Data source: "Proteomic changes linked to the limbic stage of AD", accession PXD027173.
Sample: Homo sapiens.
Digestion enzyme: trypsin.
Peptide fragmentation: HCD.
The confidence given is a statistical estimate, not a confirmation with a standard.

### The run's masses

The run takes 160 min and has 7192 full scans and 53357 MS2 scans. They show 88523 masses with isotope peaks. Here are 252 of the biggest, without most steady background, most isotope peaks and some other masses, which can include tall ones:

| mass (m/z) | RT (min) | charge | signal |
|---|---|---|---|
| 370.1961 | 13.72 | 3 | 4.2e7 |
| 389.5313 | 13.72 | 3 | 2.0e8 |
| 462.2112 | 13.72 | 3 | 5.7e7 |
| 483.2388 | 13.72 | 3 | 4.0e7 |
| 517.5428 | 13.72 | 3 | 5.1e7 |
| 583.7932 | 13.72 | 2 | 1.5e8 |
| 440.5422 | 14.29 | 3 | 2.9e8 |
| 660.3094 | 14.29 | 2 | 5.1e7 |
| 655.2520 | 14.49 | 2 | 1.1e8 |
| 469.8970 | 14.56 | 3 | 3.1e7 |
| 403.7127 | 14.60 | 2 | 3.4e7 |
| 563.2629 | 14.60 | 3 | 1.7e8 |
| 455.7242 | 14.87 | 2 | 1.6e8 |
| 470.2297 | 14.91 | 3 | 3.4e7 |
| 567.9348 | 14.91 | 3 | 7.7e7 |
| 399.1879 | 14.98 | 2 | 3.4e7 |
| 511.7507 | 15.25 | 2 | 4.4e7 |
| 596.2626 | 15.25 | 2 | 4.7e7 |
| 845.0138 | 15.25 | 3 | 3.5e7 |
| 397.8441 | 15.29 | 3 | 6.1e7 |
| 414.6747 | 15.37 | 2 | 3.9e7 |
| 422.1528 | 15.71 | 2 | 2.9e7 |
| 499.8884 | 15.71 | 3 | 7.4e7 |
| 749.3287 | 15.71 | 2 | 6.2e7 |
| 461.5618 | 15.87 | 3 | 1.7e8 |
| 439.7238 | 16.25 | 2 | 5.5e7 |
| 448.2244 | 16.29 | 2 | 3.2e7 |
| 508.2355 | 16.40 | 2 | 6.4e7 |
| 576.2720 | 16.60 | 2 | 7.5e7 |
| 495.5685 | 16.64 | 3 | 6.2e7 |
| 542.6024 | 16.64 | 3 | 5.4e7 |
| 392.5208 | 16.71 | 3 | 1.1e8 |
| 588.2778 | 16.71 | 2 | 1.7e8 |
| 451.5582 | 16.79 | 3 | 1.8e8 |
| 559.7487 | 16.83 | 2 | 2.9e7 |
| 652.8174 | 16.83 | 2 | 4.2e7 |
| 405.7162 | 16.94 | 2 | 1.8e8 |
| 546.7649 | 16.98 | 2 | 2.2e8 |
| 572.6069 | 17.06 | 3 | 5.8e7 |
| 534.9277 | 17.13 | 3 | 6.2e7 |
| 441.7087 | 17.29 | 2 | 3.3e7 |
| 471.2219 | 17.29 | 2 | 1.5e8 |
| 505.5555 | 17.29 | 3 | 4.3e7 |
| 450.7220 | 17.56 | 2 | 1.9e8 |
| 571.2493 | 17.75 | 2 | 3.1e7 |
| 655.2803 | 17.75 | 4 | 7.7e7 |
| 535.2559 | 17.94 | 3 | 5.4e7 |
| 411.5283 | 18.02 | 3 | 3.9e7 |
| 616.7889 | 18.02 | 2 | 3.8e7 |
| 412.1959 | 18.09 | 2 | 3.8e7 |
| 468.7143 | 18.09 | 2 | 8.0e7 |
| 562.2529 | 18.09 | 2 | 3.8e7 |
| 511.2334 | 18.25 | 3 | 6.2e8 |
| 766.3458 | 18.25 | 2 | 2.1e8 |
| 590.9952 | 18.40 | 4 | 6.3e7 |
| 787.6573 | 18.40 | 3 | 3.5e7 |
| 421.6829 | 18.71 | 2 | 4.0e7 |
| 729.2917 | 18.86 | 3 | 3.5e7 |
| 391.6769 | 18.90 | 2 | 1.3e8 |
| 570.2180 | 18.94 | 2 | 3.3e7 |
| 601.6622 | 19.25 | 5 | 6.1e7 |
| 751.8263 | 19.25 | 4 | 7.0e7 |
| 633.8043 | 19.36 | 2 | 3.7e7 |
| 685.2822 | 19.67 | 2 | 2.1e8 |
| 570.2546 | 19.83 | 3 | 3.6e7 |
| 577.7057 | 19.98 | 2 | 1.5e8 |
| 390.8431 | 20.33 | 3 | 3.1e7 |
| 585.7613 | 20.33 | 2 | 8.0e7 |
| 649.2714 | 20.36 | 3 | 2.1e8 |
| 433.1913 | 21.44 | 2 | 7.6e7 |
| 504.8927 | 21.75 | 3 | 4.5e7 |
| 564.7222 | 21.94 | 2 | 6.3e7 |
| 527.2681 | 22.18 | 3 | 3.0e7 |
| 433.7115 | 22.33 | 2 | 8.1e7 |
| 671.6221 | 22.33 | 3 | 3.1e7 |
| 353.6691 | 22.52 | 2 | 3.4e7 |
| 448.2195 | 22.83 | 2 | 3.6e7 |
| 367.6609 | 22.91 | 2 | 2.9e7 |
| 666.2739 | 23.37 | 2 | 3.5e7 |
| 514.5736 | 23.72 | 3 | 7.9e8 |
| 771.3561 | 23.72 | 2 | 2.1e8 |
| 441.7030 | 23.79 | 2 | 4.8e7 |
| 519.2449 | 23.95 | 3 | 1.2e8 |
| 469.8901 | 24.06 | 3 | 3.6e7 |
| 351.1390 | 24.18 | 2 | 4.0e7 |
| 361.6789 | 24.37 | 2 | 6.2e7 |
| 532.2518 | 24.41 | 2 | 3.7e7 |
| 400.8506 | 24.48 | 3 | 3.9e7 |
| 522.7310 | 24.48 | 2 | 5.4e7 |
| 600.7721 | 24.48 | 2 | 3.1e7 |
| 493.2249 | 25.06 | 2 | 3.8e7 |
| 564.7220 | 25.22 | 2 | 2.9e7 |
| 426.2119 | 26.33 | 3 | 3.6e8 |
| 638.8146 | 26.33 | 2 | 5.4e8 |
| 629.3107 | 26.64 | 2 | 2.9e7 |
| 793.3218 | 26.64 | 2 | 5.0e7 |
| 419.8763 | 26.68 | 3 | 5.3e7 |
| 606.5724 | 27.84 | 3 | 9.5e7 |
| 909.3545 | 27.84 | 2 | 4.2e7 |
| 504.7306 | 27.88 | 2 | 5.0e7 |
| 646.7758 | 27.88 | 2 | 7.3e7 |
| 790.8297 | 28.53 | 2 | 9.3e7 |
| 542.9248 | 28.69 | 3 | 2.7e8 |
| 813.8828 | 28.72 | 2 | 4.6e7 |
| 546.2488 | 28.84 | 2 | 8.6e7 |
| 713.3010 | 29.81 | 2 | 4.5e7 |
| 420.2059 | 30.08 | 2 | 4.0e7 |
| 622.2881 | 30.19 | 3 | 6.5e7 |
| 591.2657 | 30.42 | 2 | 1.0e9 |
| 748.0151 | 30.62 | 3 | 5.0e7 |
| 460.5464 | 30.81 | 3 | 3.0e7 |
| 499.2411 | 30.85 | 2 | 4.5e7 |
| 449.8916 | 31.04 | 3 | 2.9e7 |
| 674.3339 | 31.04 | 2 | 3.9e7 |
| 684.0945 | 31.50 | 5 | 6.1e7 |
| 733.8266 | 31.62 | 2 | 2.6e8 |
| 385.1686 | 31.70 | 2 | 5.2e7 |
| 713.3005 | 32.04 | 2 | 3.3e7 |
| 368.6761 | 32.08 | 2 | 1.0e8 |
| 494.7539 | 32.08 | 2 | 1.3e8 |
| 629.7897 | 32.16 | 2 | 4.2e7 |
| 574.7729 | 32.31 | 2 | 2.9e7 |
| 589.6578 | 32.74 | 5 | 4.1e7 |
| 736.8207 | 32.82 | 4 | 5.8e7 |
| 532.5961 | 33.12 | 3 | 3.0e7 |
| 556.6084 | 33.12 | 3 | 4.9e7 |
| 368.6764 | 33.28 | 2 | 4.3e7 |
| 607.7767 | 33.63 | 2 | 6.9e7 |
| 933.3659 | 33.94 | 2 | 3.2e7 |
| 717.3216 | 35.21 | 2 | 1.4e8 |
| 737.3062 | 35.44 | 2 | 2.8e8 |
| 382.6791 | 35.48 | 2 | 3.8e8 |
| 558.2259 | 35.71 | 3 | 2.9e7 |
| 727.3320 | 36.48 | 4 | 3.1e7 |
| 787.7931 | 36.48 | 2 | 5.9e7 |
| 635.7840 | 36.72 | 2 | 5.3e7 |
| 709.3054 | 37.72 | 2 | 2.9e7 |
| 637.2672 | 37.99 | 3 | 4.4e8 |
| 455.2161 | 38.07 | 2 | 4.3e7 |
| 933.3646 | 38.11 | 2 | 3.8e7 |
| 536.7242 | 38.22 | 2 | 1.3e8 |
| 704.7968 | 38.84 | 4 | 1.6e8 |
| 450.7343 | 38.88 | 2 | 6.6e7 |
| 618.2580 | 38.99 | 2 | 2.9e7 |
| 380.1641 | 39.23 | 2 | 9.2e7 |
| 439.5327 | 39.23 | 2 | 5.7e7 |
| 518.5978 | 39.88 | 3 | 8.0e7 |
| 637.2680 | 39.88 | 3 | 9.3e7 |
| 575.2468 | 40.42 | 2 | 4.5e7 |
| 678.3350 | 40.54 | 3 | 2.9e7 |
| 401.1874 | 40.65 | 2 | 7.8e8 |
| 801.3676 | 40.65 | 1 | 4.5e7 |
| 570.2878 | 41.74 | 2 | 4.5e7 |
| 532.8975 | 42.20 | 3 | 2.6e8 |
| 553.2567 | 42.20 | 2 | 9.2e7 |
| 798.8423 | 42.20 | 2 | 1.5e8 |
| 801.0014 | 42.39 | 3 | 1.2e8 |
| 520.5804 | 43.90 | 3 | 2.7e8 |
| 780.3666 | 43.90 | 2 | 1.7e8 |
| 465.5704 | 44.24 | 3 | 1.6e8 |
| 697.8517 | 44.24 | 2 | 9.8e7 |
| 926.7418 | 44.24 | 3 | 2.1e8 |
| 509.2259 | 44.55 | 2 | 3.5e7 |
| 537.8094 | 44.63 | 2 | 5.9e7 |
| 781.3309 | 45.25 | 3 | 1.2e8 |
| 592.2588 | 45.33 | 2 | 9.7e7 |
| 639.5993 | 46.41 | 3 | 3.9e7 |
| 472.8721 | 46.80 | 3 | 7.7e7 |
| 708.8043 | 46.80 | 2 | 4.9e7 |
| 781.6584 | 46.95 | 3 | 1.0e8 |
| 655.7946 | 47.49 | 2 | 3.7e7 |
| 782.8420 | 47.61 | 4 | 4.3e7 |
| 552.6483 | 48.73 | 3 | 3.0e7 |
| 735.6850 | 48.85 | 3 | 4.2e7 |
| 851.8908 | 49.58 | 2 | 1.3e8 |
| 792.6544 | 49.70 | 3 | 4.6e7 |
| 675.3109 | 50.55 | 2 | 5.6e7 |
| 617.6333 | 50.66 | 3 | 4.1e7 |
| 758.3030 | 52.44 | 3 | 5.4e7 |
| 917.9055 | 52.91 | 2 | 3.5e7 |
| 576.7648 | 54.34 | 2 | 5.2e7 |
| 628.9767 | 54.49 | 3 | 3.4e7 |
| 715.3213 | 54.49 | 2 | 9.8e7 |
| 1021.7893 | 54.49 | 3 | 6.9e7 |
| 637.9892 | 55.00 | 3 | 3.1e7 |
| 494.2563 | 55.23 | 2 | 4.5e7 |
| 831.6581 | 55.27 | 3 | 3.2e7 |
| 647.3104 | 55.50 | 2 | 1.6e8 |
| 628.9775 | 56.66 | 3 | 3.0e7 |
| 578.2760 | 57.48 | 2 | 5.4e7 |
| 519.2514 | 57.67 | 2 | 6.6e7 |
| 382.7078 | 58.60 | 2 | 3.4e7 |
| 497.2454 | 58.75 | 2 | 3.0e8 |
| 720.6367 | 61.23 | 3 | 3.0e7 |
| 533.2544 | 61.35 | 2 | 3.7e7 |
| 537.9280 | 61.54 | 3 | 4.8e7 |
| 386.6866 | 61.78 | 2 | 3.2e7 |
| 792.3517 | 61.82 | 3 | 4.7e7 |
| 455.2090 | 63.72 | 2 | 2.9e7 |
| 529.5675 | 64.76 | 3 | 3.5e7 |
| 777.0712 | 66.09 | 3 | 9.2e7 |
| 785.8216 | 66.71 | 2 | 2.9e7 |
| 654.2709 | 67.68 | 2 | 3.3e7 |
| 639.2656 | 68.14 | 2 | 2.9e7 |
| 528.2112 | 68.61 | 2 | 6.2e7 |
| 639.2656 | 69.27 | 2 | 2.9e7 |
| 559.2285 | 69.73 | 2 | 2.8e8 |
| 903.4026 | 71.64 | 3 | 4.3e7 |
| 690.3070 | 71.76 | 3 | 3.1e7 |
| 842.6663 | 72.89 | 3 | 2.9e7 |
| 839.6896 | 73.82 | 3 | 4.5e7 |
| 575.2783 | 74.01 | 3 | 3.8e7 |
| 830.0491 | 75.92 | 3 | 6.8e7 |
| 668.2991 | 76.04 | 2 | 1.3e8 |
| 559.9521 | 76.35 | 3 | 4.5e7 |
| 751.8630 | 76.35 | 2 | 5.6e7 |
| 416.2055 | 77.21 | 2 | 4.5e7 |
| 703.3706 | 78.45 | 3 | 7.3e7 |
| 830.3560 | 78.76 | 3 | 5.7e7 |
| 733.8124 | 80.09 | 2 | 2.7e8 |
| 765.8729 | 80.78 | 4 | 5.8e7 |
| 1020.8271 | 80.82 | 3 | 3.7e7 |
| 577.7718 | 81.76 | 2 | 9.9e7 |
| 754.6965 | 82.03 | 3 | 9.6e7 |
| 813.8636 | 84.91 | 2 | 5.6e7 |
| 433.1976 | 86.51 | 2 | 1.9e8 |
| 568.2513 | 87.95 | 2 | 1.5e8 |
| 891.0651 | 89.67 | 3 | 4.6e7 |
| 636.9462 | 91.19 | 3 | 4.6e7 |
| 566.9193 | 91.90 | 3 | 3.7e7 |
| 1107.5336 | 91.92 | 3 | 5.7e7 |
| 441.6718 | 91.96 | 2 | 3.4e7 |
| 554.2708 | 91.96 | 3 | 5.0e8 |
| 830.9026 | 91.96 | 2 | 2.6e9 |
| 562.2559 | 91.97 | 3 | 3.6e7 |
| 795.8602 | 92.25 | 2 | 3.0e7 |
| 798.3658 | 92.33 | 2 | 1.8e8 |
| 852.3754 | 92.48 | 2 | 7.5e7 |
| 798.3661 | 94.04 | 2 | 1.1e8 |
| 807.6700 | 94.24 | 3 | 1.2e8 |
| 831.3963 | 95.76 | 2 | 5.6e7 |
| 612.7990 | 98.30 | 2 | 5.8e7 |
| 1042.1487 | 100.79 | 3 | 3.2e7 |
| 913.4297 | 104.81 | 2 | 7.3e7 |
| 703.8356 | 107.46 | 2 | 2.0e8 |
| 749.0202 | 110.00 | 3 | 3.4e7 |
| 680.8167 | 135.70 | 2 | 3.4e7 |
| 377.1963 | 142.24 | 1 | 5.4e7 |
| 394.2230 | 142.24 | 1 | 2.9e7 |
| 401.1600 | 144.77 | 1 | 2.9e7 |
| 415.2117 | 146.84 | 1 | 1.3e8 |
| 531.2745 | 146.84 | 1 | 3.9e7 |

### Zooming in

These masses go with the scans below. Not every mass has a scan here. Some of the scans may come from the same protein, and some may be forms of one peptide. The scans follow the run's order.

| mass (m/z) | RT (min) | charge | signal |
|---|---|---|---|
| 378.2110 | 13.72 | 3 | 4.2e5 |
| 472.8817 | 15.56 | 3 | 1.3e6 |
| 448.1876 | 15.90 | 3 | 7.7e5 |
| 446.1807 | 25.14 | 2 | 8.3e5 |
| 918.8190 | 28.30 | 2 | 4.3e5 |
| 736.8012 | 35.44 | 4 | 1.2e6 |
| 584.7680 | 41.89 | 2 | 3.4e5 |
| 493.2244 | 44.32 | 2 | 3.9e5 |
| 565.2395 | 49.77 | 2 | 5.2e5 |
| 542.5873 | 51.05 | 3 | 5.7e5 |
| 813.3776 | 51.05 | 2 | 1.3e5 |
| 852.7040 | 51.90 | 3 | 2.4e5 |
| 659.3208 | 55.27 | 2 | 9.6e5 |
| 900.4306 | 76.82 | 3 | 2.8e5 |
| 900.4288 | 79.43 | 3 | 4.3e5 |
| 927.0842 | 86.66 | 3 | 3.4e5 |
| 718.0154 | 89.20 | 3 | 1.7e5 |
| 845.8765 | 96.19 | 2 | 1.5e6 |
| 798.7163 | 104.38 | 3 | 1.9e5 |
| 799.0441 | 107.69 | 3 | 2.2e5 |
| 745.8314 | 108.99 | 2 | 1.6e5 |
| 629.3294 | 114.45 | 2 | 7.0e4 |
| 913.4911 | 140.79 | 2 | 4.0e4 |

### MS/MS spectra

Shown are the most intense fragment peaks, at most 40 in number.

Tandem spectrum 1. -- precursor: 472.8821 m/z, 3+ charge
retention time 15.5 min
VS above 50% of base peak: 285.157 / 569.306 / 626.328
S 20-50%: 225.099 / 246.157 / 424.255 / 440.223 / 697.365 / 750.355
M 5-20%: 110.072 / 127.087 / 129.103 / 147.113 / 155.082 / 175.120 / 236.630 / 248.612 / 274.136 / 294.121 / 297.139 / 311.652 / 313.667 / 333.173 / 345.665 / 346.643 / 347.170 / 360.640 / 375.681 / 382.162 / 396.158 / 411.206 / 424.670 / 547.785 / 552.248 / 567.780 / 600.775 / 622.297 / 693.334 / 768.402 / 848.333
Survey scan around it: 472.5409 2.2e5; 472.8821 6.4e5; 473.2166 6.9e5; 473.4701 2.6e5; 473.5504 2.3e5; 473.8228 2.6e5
Ions assigned:
175.120	y1
246.157	y2
236.630	y4²⁺
569.306	y5
285.157	y5²⁺
626.328	y6
313.667	y6²⁺
697.365	y7
768.402	y8
225.099	b2
360.640	b6²⁺
396.158	b7²⁺
848.333	b8
424.670	b8²⁺
547.785	y11-H3PO4²⁺
294.121	b3-H3PO4
622.297	b6-H3PO4
311.652	b6-H3PO4²⁺
693.334	b7-H3PO4
347.170	b7-H3PO4²⁺
750.355	b8-H3PO4
375.681	b8-H3PO4²⁺
440.223	precursor-H3PO4³⁺
127.087	int. GP-CO
155.082	int. GP
110.072	imm(H)
Sequences that fit:
1) SHS[Phospho]KEAAGPPEAR (high, 99%)

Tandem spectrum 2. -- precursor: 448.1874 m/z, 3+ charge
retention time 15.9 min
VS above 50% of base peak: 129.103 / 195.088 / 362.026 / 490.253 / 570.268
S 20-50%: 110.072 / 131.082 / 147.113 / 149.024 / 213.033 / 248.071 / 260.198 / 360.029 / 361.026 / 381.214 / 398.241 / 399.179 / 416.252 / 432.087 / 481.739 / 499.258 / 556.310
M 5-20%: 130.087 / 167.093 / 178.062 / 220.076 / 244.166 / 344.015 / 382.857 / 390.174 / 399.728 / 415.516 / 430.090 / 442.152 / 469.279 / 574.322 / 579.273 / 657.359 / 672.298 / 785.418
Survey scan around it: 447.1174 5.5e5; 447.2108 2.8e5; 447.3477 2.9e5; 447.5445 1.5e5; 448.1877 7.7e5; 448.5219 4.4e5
Ions assigned:
147.113	y1
260.198	y2
672.298	y6
248.071	b2
442.152	b4
129.103	y1-H2O
130.087	y1-NH3
416.252	y4-H3PO4
574.322	y6-H3PO4
499.258	y10-H3PO4²⁺
579.273	y11-H3PO4²⁺
220.076	a2
110.072	imm(H)
Sequences that fit:
1) SC[Carbamidomethyl]GHQTSAS[Phospho]SLK (low, 55%)
2) SC[Carbamidomethyl]GHQTSASS[Phospho]LK (very low, 25%)
3) SC[Carbamidomethyl]GHQTS[Phospho]ASSLK (very low, 20%)

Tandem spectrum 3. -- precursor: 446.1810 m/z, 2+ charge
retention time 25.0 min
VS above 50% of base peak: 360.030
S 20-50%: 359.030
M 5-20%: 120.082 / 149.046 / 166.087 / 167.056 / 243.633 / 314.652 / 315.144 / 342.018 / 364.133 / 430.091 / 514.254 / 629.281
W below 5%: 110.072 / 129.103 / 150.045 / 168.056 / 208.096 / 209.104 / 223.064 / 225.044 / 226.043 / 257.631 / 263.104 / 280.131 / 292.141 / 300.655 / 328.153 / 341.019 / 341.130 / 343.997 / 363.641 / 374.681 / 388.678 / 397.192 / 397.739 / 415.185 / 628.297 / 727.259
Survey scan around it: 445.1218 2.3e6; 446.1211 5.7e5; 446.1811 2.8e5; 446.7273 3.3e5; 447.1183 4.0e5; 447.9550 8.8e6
Ions assigned:
166.087	y1
280.131	y2
209.104	b2
363.641	b6²⁺
263.104	y2-NH3
328.153	b3-H2O
415.185	b4-H3PO4
208.096	b4-H3PO4²⁺
514.254	b5-H3PO4
257.631	b5-H3PO4²⁺
628.297	b6-H3PO4
314.652	b6-H3PO4²⁺
397.192	precursor-H3PO4²⁺
110.072	imm(H)
120.082	imm(F)
Sequences that fit:
1) HAHS[Phospho]VNF (high, 99%)

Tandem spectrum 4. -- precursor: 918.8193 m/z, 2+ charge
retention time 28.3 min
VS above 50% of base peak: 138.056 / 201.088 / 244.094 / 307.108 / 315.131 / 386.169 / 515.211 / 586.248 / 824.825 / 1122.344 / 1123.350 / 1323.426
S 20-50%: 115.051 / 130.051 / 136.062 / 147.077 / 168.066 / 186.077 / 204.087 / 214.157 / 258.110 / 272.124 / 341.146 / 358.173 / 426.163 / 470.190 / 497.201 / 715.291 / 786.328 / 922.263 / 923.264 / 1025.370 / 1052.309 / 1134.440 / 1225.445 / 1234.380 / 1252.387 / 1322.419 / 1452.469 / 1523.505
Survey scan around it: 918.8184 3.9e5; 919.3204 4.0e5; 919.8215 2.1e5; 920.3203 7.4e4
Ions assigned:
147.077	y1
307.108	y2
922.263	y6
1122.344	y8
1322.419	y10
115.051	b2
244.094	b3
315.131	b4
386.169	b5
515.211	b6
586.248	b7
715.291	b8
786.328	b9
130.051	y1-NH3
497.201	b6-H2O
358.173	a5
201.088	int. EA
258.110	int. GEA
272.124	int. EAA
1323.426	y10+i
Sequences that fit:
1) GGEAAEAEAEKC[Carbamidomethyl]S[Phospho]C[Carbamidomethyl]C[Carbamidomethyl]Q (high, 99%)

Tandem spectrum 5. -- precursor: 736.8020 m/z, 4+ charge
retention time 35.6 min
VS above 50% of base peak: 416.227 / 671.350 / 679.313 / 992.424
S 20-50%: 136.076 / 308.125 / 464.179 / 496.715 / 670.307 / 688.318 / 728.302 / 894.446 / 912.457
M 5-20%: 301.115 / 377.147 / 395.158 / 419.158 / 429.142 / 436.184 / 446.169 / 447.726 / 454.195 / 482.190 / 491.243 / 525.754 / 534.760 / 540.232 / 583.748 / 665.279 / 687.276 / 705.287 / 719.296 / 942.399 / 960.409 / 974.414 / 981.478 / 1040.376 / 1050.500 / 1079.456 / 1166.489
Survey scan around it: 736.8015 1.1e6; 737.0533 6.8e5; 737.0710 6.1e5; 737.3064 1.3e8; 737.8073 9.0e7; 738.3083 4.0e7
Ions assigned: none made
Sequences that fit: no reliable match

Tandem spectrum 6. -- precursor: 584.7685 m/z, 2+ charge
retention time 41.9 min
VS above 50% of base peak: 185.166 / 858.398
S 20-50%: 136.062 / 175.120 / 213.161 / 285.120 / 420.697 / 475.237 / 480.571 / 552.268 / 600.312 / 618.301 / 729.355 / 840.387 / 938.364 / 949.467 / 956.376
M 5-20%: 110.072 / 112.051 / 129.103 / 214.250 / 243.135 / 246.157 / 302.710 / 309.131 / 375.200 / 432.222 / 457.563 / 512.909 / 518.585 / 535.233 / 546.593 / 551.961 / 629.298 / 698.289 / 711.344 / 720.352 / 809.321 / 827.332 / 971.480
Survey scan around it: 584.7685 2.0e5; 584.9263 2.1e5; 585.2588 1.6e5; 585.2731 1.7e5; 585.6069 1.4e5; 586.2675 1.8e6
Ions assigned:
175.120	y1
246.157	y2
375.200	y3
698.289	y6
827.332	y7
956.376	y8
535.233	y9²⁺
213.161	b2
600.312	y6-H3PO4
729.355	y7-H3PO4
809.321	y7-H2O
858.398	y8-H3PO4
938.364	y8-H2O
971.480	y9-H3PO4
185.166	a2
243.135	int. LE
Sequences that fit:
1) VLEEGS[Phospho]VEAR (high, 99%)

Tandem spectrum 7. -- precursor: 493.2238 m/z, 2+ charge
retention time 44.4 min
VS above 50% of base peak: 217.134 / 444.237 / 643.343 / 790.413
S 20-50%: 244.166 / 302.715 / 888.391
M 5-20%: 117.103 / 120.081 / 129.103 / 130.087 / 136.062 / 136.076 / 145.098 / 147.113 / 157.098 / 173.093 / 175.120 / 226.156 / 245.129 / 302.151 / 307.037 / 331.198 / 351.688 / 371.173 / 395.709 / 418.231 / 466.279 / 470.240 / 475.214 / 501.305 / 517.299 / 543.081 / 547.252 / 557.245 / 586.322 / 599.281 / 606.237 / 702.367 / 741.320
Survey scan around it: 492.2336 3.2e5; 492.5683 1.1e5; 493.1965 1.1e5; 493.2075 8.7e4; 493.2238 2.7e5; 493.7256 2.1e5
Ions assigned:
147.113	y1
244.166	y2
331.198	y3
418.231	y4
517.299	y5
741.320	y7
888.391	y8
245.129	b2
302.151	b3
129.103	y1-H2O
130.087	y1-NH3
226.156	y2-H2O
586.322	y6-H3PO4
643.343	y7-H3PO4
790.413	y8-H3PO4
395.709	y8-H3PO4²⁺
371.173	b4-H3PO4
470.240	b5-H3PO4
217.134	a2
444.237	precursor-H3PO4²⁺
120.081	imm(F)
Sequences that fit:
1) PFGS[Phospho]VSSPK (high, 99%)

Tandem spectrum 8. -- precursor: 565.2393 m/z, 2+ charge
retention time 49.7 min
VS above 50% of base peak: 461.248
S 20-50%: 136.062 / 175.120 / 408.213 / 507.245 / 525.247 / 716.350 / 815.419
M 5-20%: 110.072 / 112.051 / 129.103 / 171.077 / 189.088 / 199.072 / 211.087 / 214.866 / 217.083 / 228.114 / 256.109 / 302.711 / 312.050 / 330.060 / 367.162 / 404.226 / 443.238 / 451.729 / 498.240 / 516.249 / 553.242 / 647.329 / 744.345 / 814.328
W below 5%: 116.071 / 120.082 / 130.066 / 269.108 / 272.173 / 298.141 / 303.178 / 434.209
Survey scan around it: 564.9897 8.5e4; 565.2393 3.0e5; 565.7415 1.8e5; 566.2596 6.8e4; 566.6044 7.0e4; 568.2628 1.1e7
Ions assigned:
175.120	y1
303.178	y2
404.226	y3
461.248	y4
647.329	y5
814.328	y6
217.083	b2
443.238	y4-H2O
716.350	y6-H3PO4
815.419	y7-H3PO4
408.213	y7-H3PO4²⁺
451.729	y8-H3PO4²⁺
199.072	b2-H2O
298.141	b3-H2O
189.088	a2
516.249	precursor-H3PO4²⁺
Sequences that fit:
1) ESVS[Phospho]WGTQR (high, 99%)

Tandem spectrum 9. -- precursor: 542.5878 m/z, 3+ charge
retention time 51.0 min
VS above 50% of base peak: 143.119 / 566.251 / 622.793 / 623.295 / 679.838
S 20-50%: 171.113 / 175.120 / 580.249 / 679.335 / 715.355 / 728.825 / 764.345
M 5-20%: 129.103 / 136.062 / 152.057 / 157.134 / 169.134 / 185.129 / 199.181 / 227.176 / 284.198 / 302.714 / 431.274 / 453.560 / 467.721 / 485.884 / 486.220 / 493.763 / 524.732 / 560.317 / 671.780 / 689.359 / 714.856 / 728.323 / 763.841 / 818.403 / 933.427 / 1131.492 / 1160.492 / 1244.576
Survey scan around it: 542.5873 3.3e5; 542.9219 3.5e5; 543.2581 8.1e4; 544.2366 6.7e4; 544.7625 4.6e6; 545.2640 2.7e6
Ions assigned:
175.120	y1
431.274	y3
560.317	y4
689.359	y5
818.403	y6
933.427	y7
524.732	y8²⁺
671.780	y10²⁺
728.323	y11²⁺
485.884	y11³⁺
763.841	y12²⁺
171.113	b2
284.198	b3
1131.492	y9-H3PO4
566.251	y9-H3PO4²⁺
1244.576	y10-H3PO4
622.793	y10-H3PO4²⁺
679.335	y11-H3PO4²⁺
714.856	y12-H3PO4²⁺
143.119	a2
157.134	int. AI-CO
185.129	int. AI
199.181	int. IL-CO
227.176	int. IL
486.220	y11³⁺+i
679.838	y11-H3PO4²⁺+i
Sequences that fit:
1) VAILT[Phospho]DDEEEQKR (high, 99%)

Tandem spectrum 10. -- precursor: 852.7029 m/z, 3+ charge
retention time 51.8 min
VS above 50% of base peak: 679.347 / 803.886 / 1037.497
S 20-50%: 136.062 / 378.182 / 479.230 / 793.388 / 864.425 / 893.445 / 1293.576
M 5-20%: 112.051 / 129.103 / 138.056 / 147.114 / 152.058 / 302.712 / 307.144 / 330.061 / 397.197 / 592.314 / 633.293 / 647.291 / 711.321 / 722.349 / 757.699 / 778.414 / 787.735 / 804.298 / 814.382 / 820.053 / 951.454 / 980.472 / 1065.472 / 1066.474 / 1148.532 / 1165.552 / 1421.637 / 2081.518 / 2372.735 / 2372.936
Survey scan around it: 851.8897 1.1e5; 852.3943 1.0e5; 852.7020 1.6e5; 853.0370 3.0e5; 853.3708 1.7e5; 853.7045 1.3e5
Ions assigned:
147.114	y1
307.144	y2
378.182	y3
479.230	y4
592.314	y5
679.347	y6
778.414	y7
893.445	y8
980.472	y9
1037.497	y10
1165.552	y11
722.349	b7
793.388	b8
397.197	b8²⁺
864.425	b9
951.454	b10
129.103	y1-H2O
1148.532	y11-NH3
1293.576	b14-H3PO4
647.291	b14-H3PO4²⁺
1421.637	b15-H3PO4
711.321	b15-H3PO4²⁺
820.053	precursor-H3PO4³⁺
Sequences that fit:
1) KGGSYTQAASS[Phospho]DSAQGSDVSLTAC[Carbamidomethyl]K (low, 55%)
2) KGGSYTQAASSDS[Phospho]AQGSDVSLTAC[Carbamidomethyl]K (low, 40%)

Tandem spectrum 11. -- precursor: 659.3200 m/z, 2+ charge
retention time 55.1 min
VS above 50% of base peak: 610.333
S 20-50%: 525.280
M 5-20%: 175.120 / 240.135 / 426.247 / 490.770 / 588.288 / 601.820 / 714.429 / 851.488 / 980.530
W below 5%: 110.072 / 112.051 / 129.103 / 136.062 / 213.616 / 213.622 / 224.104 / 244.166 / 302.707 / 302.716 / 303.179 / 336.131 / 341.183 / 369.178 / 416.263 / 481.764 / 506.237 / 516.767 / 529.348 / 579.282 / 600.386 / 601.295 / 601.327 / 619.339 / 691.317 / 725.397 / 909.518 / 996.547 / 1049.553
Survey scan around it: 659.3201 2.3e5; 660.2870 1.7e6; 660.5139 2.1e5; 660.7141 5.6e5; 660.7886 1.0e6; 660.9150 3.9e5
Ions assigned:
175.120	y1
303.179	y2
416.263	y3
529.348	y4
600.386	y5
714.429	y6
851.488	y7
426.247	y7²⁺
980.530	y8
490.770	y8²⁺
481.764	y8-H2O²⁺
1049.553	y9-H3PO4
525.280	y9-H3PO4²⁺
240.135	b3-H3PO4
369.178	b4-H3PO4
506.237	b5-H3PO4
691.317	b7-H3PO4
610.333	precursor-H3PO4²⁺
110.072	imm(H)
Sequences that fit:
1) GLS[Phospho]EHNALLQR (high, 99%)

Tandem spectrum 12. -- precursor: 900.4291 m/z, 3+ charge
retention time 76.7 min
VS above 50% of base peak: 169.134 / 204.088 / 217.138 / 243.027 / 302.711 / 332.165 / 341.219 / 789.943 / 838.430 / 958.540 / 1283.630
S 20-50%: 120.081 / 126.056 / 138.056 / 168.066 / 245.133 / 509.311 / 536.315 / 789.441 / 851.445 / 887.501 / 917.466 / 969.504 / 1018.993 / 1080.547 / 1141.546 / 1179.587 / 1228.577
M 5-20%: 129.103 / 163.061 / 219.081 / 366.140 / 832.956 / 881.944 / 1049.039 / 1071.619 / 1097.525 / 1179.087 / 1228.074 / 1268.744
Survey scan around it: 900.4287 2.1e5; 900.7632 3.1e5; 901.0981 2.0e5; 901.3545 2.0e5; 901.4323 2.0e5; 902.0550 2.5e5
Ions assigned:
341.219	y3
509.311	y5
887.501	y8
958.540	y9
1071.619	y10
536.315	y10²⁺
838.430	y16²⁺
881.944	y17²⁺
917.466	y18²⁺
1097.525	y22²⁺
1228.074	y25²⁺
245.133	b2
332.165	b3
129.103	y1-H2O
789.441	y16-H3PO4²⁺
832.956	y17-H3PO4²⁺
969.504	y20-H3PO4²⁺
1179.087	y25-H3PO4²⁺
217.138	a2
219.081	int. MS
789.943	y16-H3PO4²⁺+i
1179.587	y25-H3PO4²⁺+i
1228.577	y25²⁺+i
Sequences that fit:
1) LMSSSGTSDASPSGS[Phospho]PVLASYKPAPPK (fairly high, 85%)
2) LMSSSGTSDASPS[Phospho]GSPVLASYKPAPPK (very low, 15%)

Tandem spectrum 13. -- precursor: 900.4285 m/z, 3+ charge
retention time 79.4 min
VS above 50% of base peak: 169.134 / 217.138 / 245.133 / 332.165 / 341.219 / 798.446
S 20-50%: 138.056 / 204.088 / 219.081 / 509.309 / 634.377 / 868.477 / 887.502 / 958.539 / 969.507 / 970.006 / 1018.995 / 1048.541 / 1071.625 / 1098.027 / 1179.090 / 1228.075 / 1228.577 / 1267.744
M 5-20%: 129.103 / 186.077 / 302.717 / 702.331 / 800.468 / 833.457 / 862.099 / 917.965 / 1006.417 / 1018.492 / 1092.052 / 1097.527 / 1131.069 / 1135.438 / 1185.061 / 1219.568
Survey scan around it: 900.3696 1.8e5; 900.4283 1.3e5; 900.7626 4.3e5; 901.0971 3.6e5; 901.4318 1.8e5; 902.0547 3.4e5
Same precursor as scan 12, but 3 min later. A modification may sit on another residue here, which would move the fragments between the two sites. The peaks in common include scan 12's b3, y3, y5, y8, y9, y10, y22²⁺ and y25²⁺.
Ions assigned:
341.219	y3
509.309	y5
800.468	y7
887.502	y8
958.539	y9
1071.625	y10
1267.744	y12
634.377	y12²⁺
798.446	y16²⁺
1018.492	y20²⁺
1097.527	y22²⁺
1228.075	y25²⁺
245.133	b2
332.165	b3
129.103	y1-H2O
868.477	y18-H3PO4²⁺
969.507	y20-H3PO4²⁺
1048.541	y22-H3PO4²⁺
1092.052	y23-H3PO4²⁺
1179.090	y25-H3PO4²⁺
1006.417	b11-H3PO4
217.138	a2
219.081	int. MS
970.006	y20-H3PO4²⁺+i
1018.995	y20²⁺+i
1098.027	y22²⁺+i
1228.577	y25²⁺+i
Sequences that fit:
1) LMSSSGTSDAS[Phospho]PSGSPVLASYKPAPPK (fairly high, 95%)

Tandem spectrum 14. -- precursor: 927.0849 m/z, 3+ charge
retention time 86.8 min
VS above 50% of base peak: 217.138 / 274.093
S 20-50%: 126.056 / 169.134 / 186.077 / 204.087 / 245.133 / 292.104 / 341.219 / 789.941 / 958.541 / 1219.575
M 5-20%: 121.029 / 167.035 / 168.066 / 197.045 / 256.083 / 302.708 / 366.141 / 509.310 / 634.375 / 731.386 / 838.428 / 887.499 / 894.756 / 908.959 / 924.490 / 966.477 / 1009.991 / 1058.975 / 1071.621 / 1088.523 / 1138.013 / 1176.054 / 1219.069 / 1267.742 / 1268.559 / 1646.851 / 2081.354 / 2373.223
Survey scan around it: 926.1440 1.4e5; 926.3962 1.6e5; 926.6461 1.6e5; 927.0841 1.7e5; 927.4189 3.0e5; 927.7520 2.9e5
Ions assigned:
341.219	y3
509.310	y5
887.499	y8
958.541	y9
1071.621	y10
1267.742	y12
634.375	y12²⁺
838.428	y16²⁺
245.133	b2
1088.523	y22-H3PO4²⁺
1219.069	y25-H3PO4²⁺
217.138	a2
1219.575	y25-H3PO4²⁺+i
Sequences that fit:
1) LMSSSGTSDAS[Phospho]PSGS[Phospho]PVLASYKPAPPK (low, 45%)
2) LMSSSGTS[Phospho]DASPSGS[Phospho]PVLASYKPAPPK (very low, 10%)
3) LMSSSGTSDAS[Phospho]PS[Phospho]GSPVLASYKPAPPK (very low, 10%)
4) LMSSSGT[Phospho]SDASPSGS[Phospho]PVLASYKPAPPK (very low, 5%)

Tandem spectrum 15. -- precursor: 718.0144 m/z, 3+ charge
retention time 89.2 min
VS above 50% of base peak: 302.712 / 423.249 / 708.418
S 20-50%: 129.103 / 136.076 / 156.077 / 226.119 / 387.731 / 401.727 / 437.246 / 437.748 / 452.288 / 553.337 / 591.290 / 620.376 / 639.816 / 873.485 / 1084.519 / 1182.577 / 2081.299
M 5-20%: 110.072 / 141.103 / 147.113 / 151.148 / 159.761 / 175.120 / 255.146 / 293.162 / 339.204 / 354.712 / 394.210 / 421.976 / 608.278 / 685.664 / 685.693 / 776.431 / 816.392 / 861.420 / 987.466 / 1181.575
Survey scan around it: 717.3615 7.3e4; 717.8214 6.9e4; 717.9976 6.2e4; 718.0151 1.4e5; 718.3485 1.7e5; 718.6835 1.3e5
Ions assigned:
156.077	y1
255.146	y2
987.466	y8
1084.519	y9
1181.575	y10
591.290	y10²⁺
639.816	y11²⁺
226.119	b3
339.204	b4
452.288	b5
553.337	b6
776.431	b9-H3PO4
873.485	b10-H3PO4
141.103	a2
394.210	int. PPAQ
110.072	imm(H)
136.076	imm(Y)
Sequences that fit:
1) APGLITPGS[Phospho]PPPAQQNQYVH (fairly high, 95%)

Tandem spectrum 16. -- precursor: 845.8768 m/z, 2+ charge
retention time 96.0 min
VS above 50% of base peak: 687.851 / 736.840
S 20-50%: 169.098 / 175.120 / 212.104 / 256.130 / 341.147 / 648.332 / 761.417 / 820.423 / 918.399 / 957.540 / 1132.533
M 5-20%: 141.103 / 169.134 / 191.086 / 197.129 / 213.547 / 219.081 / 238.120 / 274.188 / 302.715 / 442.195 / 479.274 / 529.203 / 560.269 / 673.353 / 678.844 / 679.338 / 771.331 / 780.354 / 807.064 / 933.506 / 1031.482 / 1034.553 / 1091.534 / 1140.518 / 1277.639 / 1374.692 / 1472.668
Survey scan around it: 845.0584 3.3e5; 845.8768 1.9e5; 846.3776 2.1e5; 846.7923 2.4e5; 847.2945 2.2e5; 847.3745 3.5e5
Ions assigned:
529.203	y4
771.331	y6
918.399	y7
1031.482	y8
1132.533	y9
1472.668	y12
736.840	y12²⁺
780.354	y13²⁺
219.081	b2
560.269	y5-H3PO4
673.353	y6-H3PO4
820.423	y7-H3PO4
933.506	y8-H3PO4
1034.553	y9-H3PO4
1277.639	y11-H3PO4
1374.692	y12-H3PO4
687.851	y12-H3PO4²⁺
191.086	a2
212.104	int. PN
341.147	int. PNE
442.195	int. PNET
Sequences that fit:
1) MSPNETLFLES[Phospho]TNK (medium, 65%)
2) MSPNETLFLEST[Phospho]NK (very low, 35%)

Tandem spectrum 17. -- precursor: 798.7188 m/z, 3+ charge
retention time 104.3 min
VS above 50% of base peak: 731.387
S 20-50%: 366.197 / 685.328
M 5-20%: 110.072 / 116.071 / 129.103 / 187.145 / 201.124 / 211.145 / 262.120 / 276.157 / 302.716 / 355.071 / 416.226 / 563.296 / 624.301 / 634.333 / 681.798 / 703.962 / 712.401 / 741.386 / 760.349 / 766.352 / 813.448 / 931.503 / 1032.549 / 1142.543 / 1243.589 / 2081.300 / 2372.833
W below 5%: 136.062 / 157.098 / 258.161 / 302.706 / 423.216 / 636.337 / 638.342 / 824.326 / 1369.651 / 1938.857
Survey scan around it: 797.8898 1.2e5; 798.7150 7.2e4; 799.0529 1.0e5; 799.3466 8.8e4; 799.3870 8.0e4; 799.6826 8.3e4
Ions assigned:
416.226	y4
563.296	y5
634.333	y6
731.387	y7
366.197	y7²⁺
931.503	y9
1032.549	y10
681.798	b13²⁺
201.124	int. SL
211.145	int. PI
110.072	imm(H)
Sequences that fit:
1) TANSS[Phospho]PIHFAGAQTSLPAFSPGR (low, 60%)
2) TANS[Phospho]SPIHFAGAQTSLPAFSPGR (very low, 15%)
3) T[Phospho]ANSSPIHFAGAQTSLPAFSPGR (very low, 10%)

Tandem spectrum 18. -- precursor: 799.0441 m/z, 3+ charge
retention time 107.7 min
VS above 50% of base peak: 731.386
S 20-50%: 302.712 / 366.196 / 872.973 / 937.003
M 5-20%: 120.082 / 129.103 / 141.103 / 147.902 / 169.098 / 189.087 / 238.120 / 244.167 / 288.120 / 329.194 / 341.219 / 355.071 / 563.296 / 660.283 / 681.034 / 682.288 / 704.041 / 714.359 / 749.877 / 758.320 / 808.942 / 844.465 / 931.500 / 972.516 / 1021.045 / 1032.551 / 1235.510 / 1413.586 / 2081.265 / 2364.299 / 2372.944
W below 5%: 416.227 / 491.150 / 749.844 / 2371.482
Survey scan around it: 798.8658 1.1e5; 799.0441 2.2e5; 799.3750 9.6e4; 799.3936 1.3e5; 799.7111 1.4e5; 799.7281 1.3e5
Ions assigned:
329.194	y3
416.227	y4
563.296	y5
731.386	y7
366.196	y7²⁺
844.465	y8
931.500	y9
1032.551	y10
1235.510	b12
682.288	b13²⁺
714.359	y7-NH3
141.103	int. PA-CO
169.098	int. PA
189.087	int. TS
120.082	imm(F)
Sequences that fit:
1) T[Phospho]AN[Deamidated]SSPIHFAGAQTSLPAFSPGR (fairly high, 85%)

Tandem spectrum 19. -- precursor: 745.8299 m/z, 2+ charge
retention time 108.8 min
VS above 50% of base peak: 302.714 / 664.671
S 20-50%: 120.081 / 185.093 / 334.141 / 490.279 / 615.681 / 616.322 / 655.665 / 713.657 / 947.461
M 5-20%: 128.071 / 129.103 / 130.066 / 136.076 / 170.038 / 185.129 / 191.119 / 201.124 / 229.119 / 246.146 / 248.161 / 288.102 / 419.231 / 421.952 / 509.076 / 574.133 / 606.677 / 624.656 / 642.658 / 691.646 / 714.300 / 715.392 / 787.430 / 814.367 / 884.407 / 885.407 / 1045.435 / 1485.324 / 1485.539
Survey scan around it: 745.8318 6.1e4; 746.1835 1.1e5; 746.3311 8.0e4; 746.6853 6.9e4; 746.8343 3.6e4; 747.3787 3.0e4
Ions assigned:
490.279	y4
714.300	y6
884.407	y8
334.141	b3
616.322	y6-H3PO4
715.392	y7-H3PO4
191.119	a2
120.081	imm(F)
Sequences that fit:
1) FADLC[Carbamidomethyl]AVGS[Phospho]PFAR (fairly high, 90%)

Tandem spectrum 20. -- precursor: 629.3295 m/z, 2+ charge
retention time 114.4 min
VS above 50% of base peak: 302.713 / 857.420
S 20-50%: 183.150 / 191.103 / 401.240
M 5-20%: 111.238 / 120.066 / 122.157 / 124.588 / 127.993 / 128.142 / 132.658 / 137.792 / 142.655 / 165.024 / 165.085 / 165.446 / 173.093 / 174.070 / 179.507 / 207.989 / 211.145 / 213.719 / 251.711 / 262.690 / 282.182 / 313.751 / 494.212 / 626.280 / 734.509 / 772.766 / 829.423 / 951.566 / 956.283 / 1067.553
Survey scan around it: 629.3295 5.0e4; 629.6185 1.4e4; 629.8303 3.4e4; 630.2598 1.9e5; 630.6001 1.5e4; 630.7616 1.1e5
Ions assigned:
120.066	y1
191.103	y2
401.240	y4
211.145	b2
857.420	b8
1067.553	b10
173.093	y2-H2O
183.150	a2
829.423	a8
282.182	int. PIA
Sequences that fit:
1) IPVPSS[Phospho]PVPIAT (low, 50%)
2) IPVPS[Phospho]SPVPIAT (very low, 15%)

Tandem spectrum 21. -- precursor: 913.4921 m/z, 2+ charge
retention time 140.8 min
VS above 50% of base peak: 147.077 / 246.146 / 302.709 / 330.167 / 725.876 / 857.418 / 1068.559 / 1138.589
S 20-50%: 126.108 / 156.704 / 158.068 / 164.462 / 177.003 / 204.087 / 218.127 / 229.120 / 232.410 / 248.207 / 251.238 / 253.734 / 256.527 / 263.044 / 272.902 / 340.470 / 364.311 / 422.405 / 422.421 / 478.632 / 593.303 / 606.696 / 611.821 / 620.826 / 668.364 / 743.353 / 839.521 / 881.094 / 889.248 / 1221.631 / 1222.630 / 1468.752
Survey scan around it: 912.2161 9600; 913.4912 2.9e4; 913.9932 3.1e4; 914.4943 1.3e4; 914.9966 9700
Ions assigned:
147.077	y1
246.146	y2
857.418	b8
1138.589	b11
229.120	y2-NH3
1221.631	b12-H2O
330.167	int. TID
1222.630	b12-H2O+i
Sequences that fit:
1) IPVPSS[Phospho]PVPIATIDLVQ (medium, 65%)
2) IPVPS[Phospho]SPVPIATIDLVQ (very low, 15%)

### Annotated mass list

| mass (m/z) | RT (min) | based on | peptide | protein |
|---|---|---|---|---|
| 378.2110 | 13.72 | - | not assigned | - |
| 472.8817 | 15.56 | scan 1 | SHS[Phospho]KEAAGPPEAR | CACNA1B |
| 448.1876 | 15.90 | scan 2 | SC[Carbamidomethyl]GHQTSAS[Phospho]SLK (site uncertain) | RRAGC |
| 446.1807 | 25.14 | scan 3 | HAHS[Phospho]VNF | PDLIM5 |
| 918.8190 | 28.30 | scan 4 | GGEAAEAEAEKC[Carbamidomethyl]S[Phospho]C[Carbamidomethyl]C[Carbamidomethyl]Q | MT3 |
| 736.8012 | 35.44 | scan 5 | not assigned | - |
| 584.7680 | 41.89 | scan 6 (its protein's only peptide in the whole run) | VLEEGS[Phospho]VEAR | CCDC124 (rests on one peptide) |
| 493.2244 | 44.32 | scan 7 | PFGS[Phospho]VSSPK | PDLIM5 |
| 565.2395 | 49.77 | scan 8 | ESVS[Phospho]WGTQR | CACNA1B |
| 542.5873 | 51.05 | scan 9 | VAILT[Phospho]DDEEEQKR | MFSD6 |
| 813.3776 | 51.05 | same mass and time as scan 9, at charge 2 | VAILT[Phospho]DDEEEQKR | MFSD6 |
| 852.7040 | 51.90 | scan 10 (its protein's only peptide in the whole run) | KGGSYTQAASS[Phospho]DSAQGSDVSLTAC[Carbamidomethyl]K (site uncertain) | HLA-A (rests on one peptide) |
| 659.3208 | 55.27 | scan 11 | GLS[Phospho]EHNALLQR | CACNA1B |
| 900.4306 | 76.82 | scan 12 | LMSSSGTSDASPSGS[Phospho]PVLASYKPAPPK (site uncertain) | CCDC92 |
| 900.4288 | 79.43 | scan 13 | LMSSSGTSDAS[Phospho]PSGSPVLASYKPAPPK | CCDC92 |
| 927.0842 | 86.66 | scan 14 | LMSSSGTSDAS[Phospho]PSGS[Phospho]PVLASYKPAPPK (only a guess) | CCDC92, if the peptide is right |
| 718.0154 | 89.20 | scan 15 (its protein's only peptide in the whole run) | APGLITPGS[Phospho]PPPAQQNQYVH | ATXN1 (rests on one peptide) |
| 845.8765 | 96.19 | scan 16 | MSPNETLFLES[Phospho]TNK (site uncertain) | RRAGC (or a close relative) |
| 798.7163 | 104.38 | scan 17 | TANSS[Phospho]PIHFAGAQTSLPAFSPGR (site uncertain) | CACNA1B |
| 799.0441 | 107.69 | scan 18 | T[Phospho]AN[Deamidated]SSPIHFAGAQTSLPAFSPGR | CACNA1B |
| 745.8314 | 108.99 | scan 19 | FADLC[Carbamidomethyl]AVGS[Phospho]PFAR | CACNA1B |
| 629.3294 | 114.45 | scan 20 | IPVPSS[Phospho]PVPIAT (uncertain) | MFSD6, if the peptide is right |
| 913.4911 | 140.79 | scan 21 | IPVPSS[Phospho]PVPIATIDLVQ (uncertain) | MFSD6, if the peptide is right |

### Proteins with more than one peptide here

- Scans 1, 8, 11, 17, 18 and 19: 5 peptides of Voltage-dependent N-type calcium channel subunit alpha-1B (CACNA1B, Q00975). These scans cover residues 438-450, 891-903, 1935-1943, 2205-2227 and 2231-2241 of its 2339 residues.
- Scans 2 and 16: 2 peptides of Ras-related GTP-binding protein C (RRAGC, Q9HB90). These scans cover residues 85-98 and 376-387 of its 399 residues. 1 of the peptides could also come from a close relative.
- Scans 3 and 7: 2 peptides of PDZ and LIM domain protein 5 (PDLIM5, Q96HC4). These scans cover residues 131-139 and 590-596 of its 596 residues.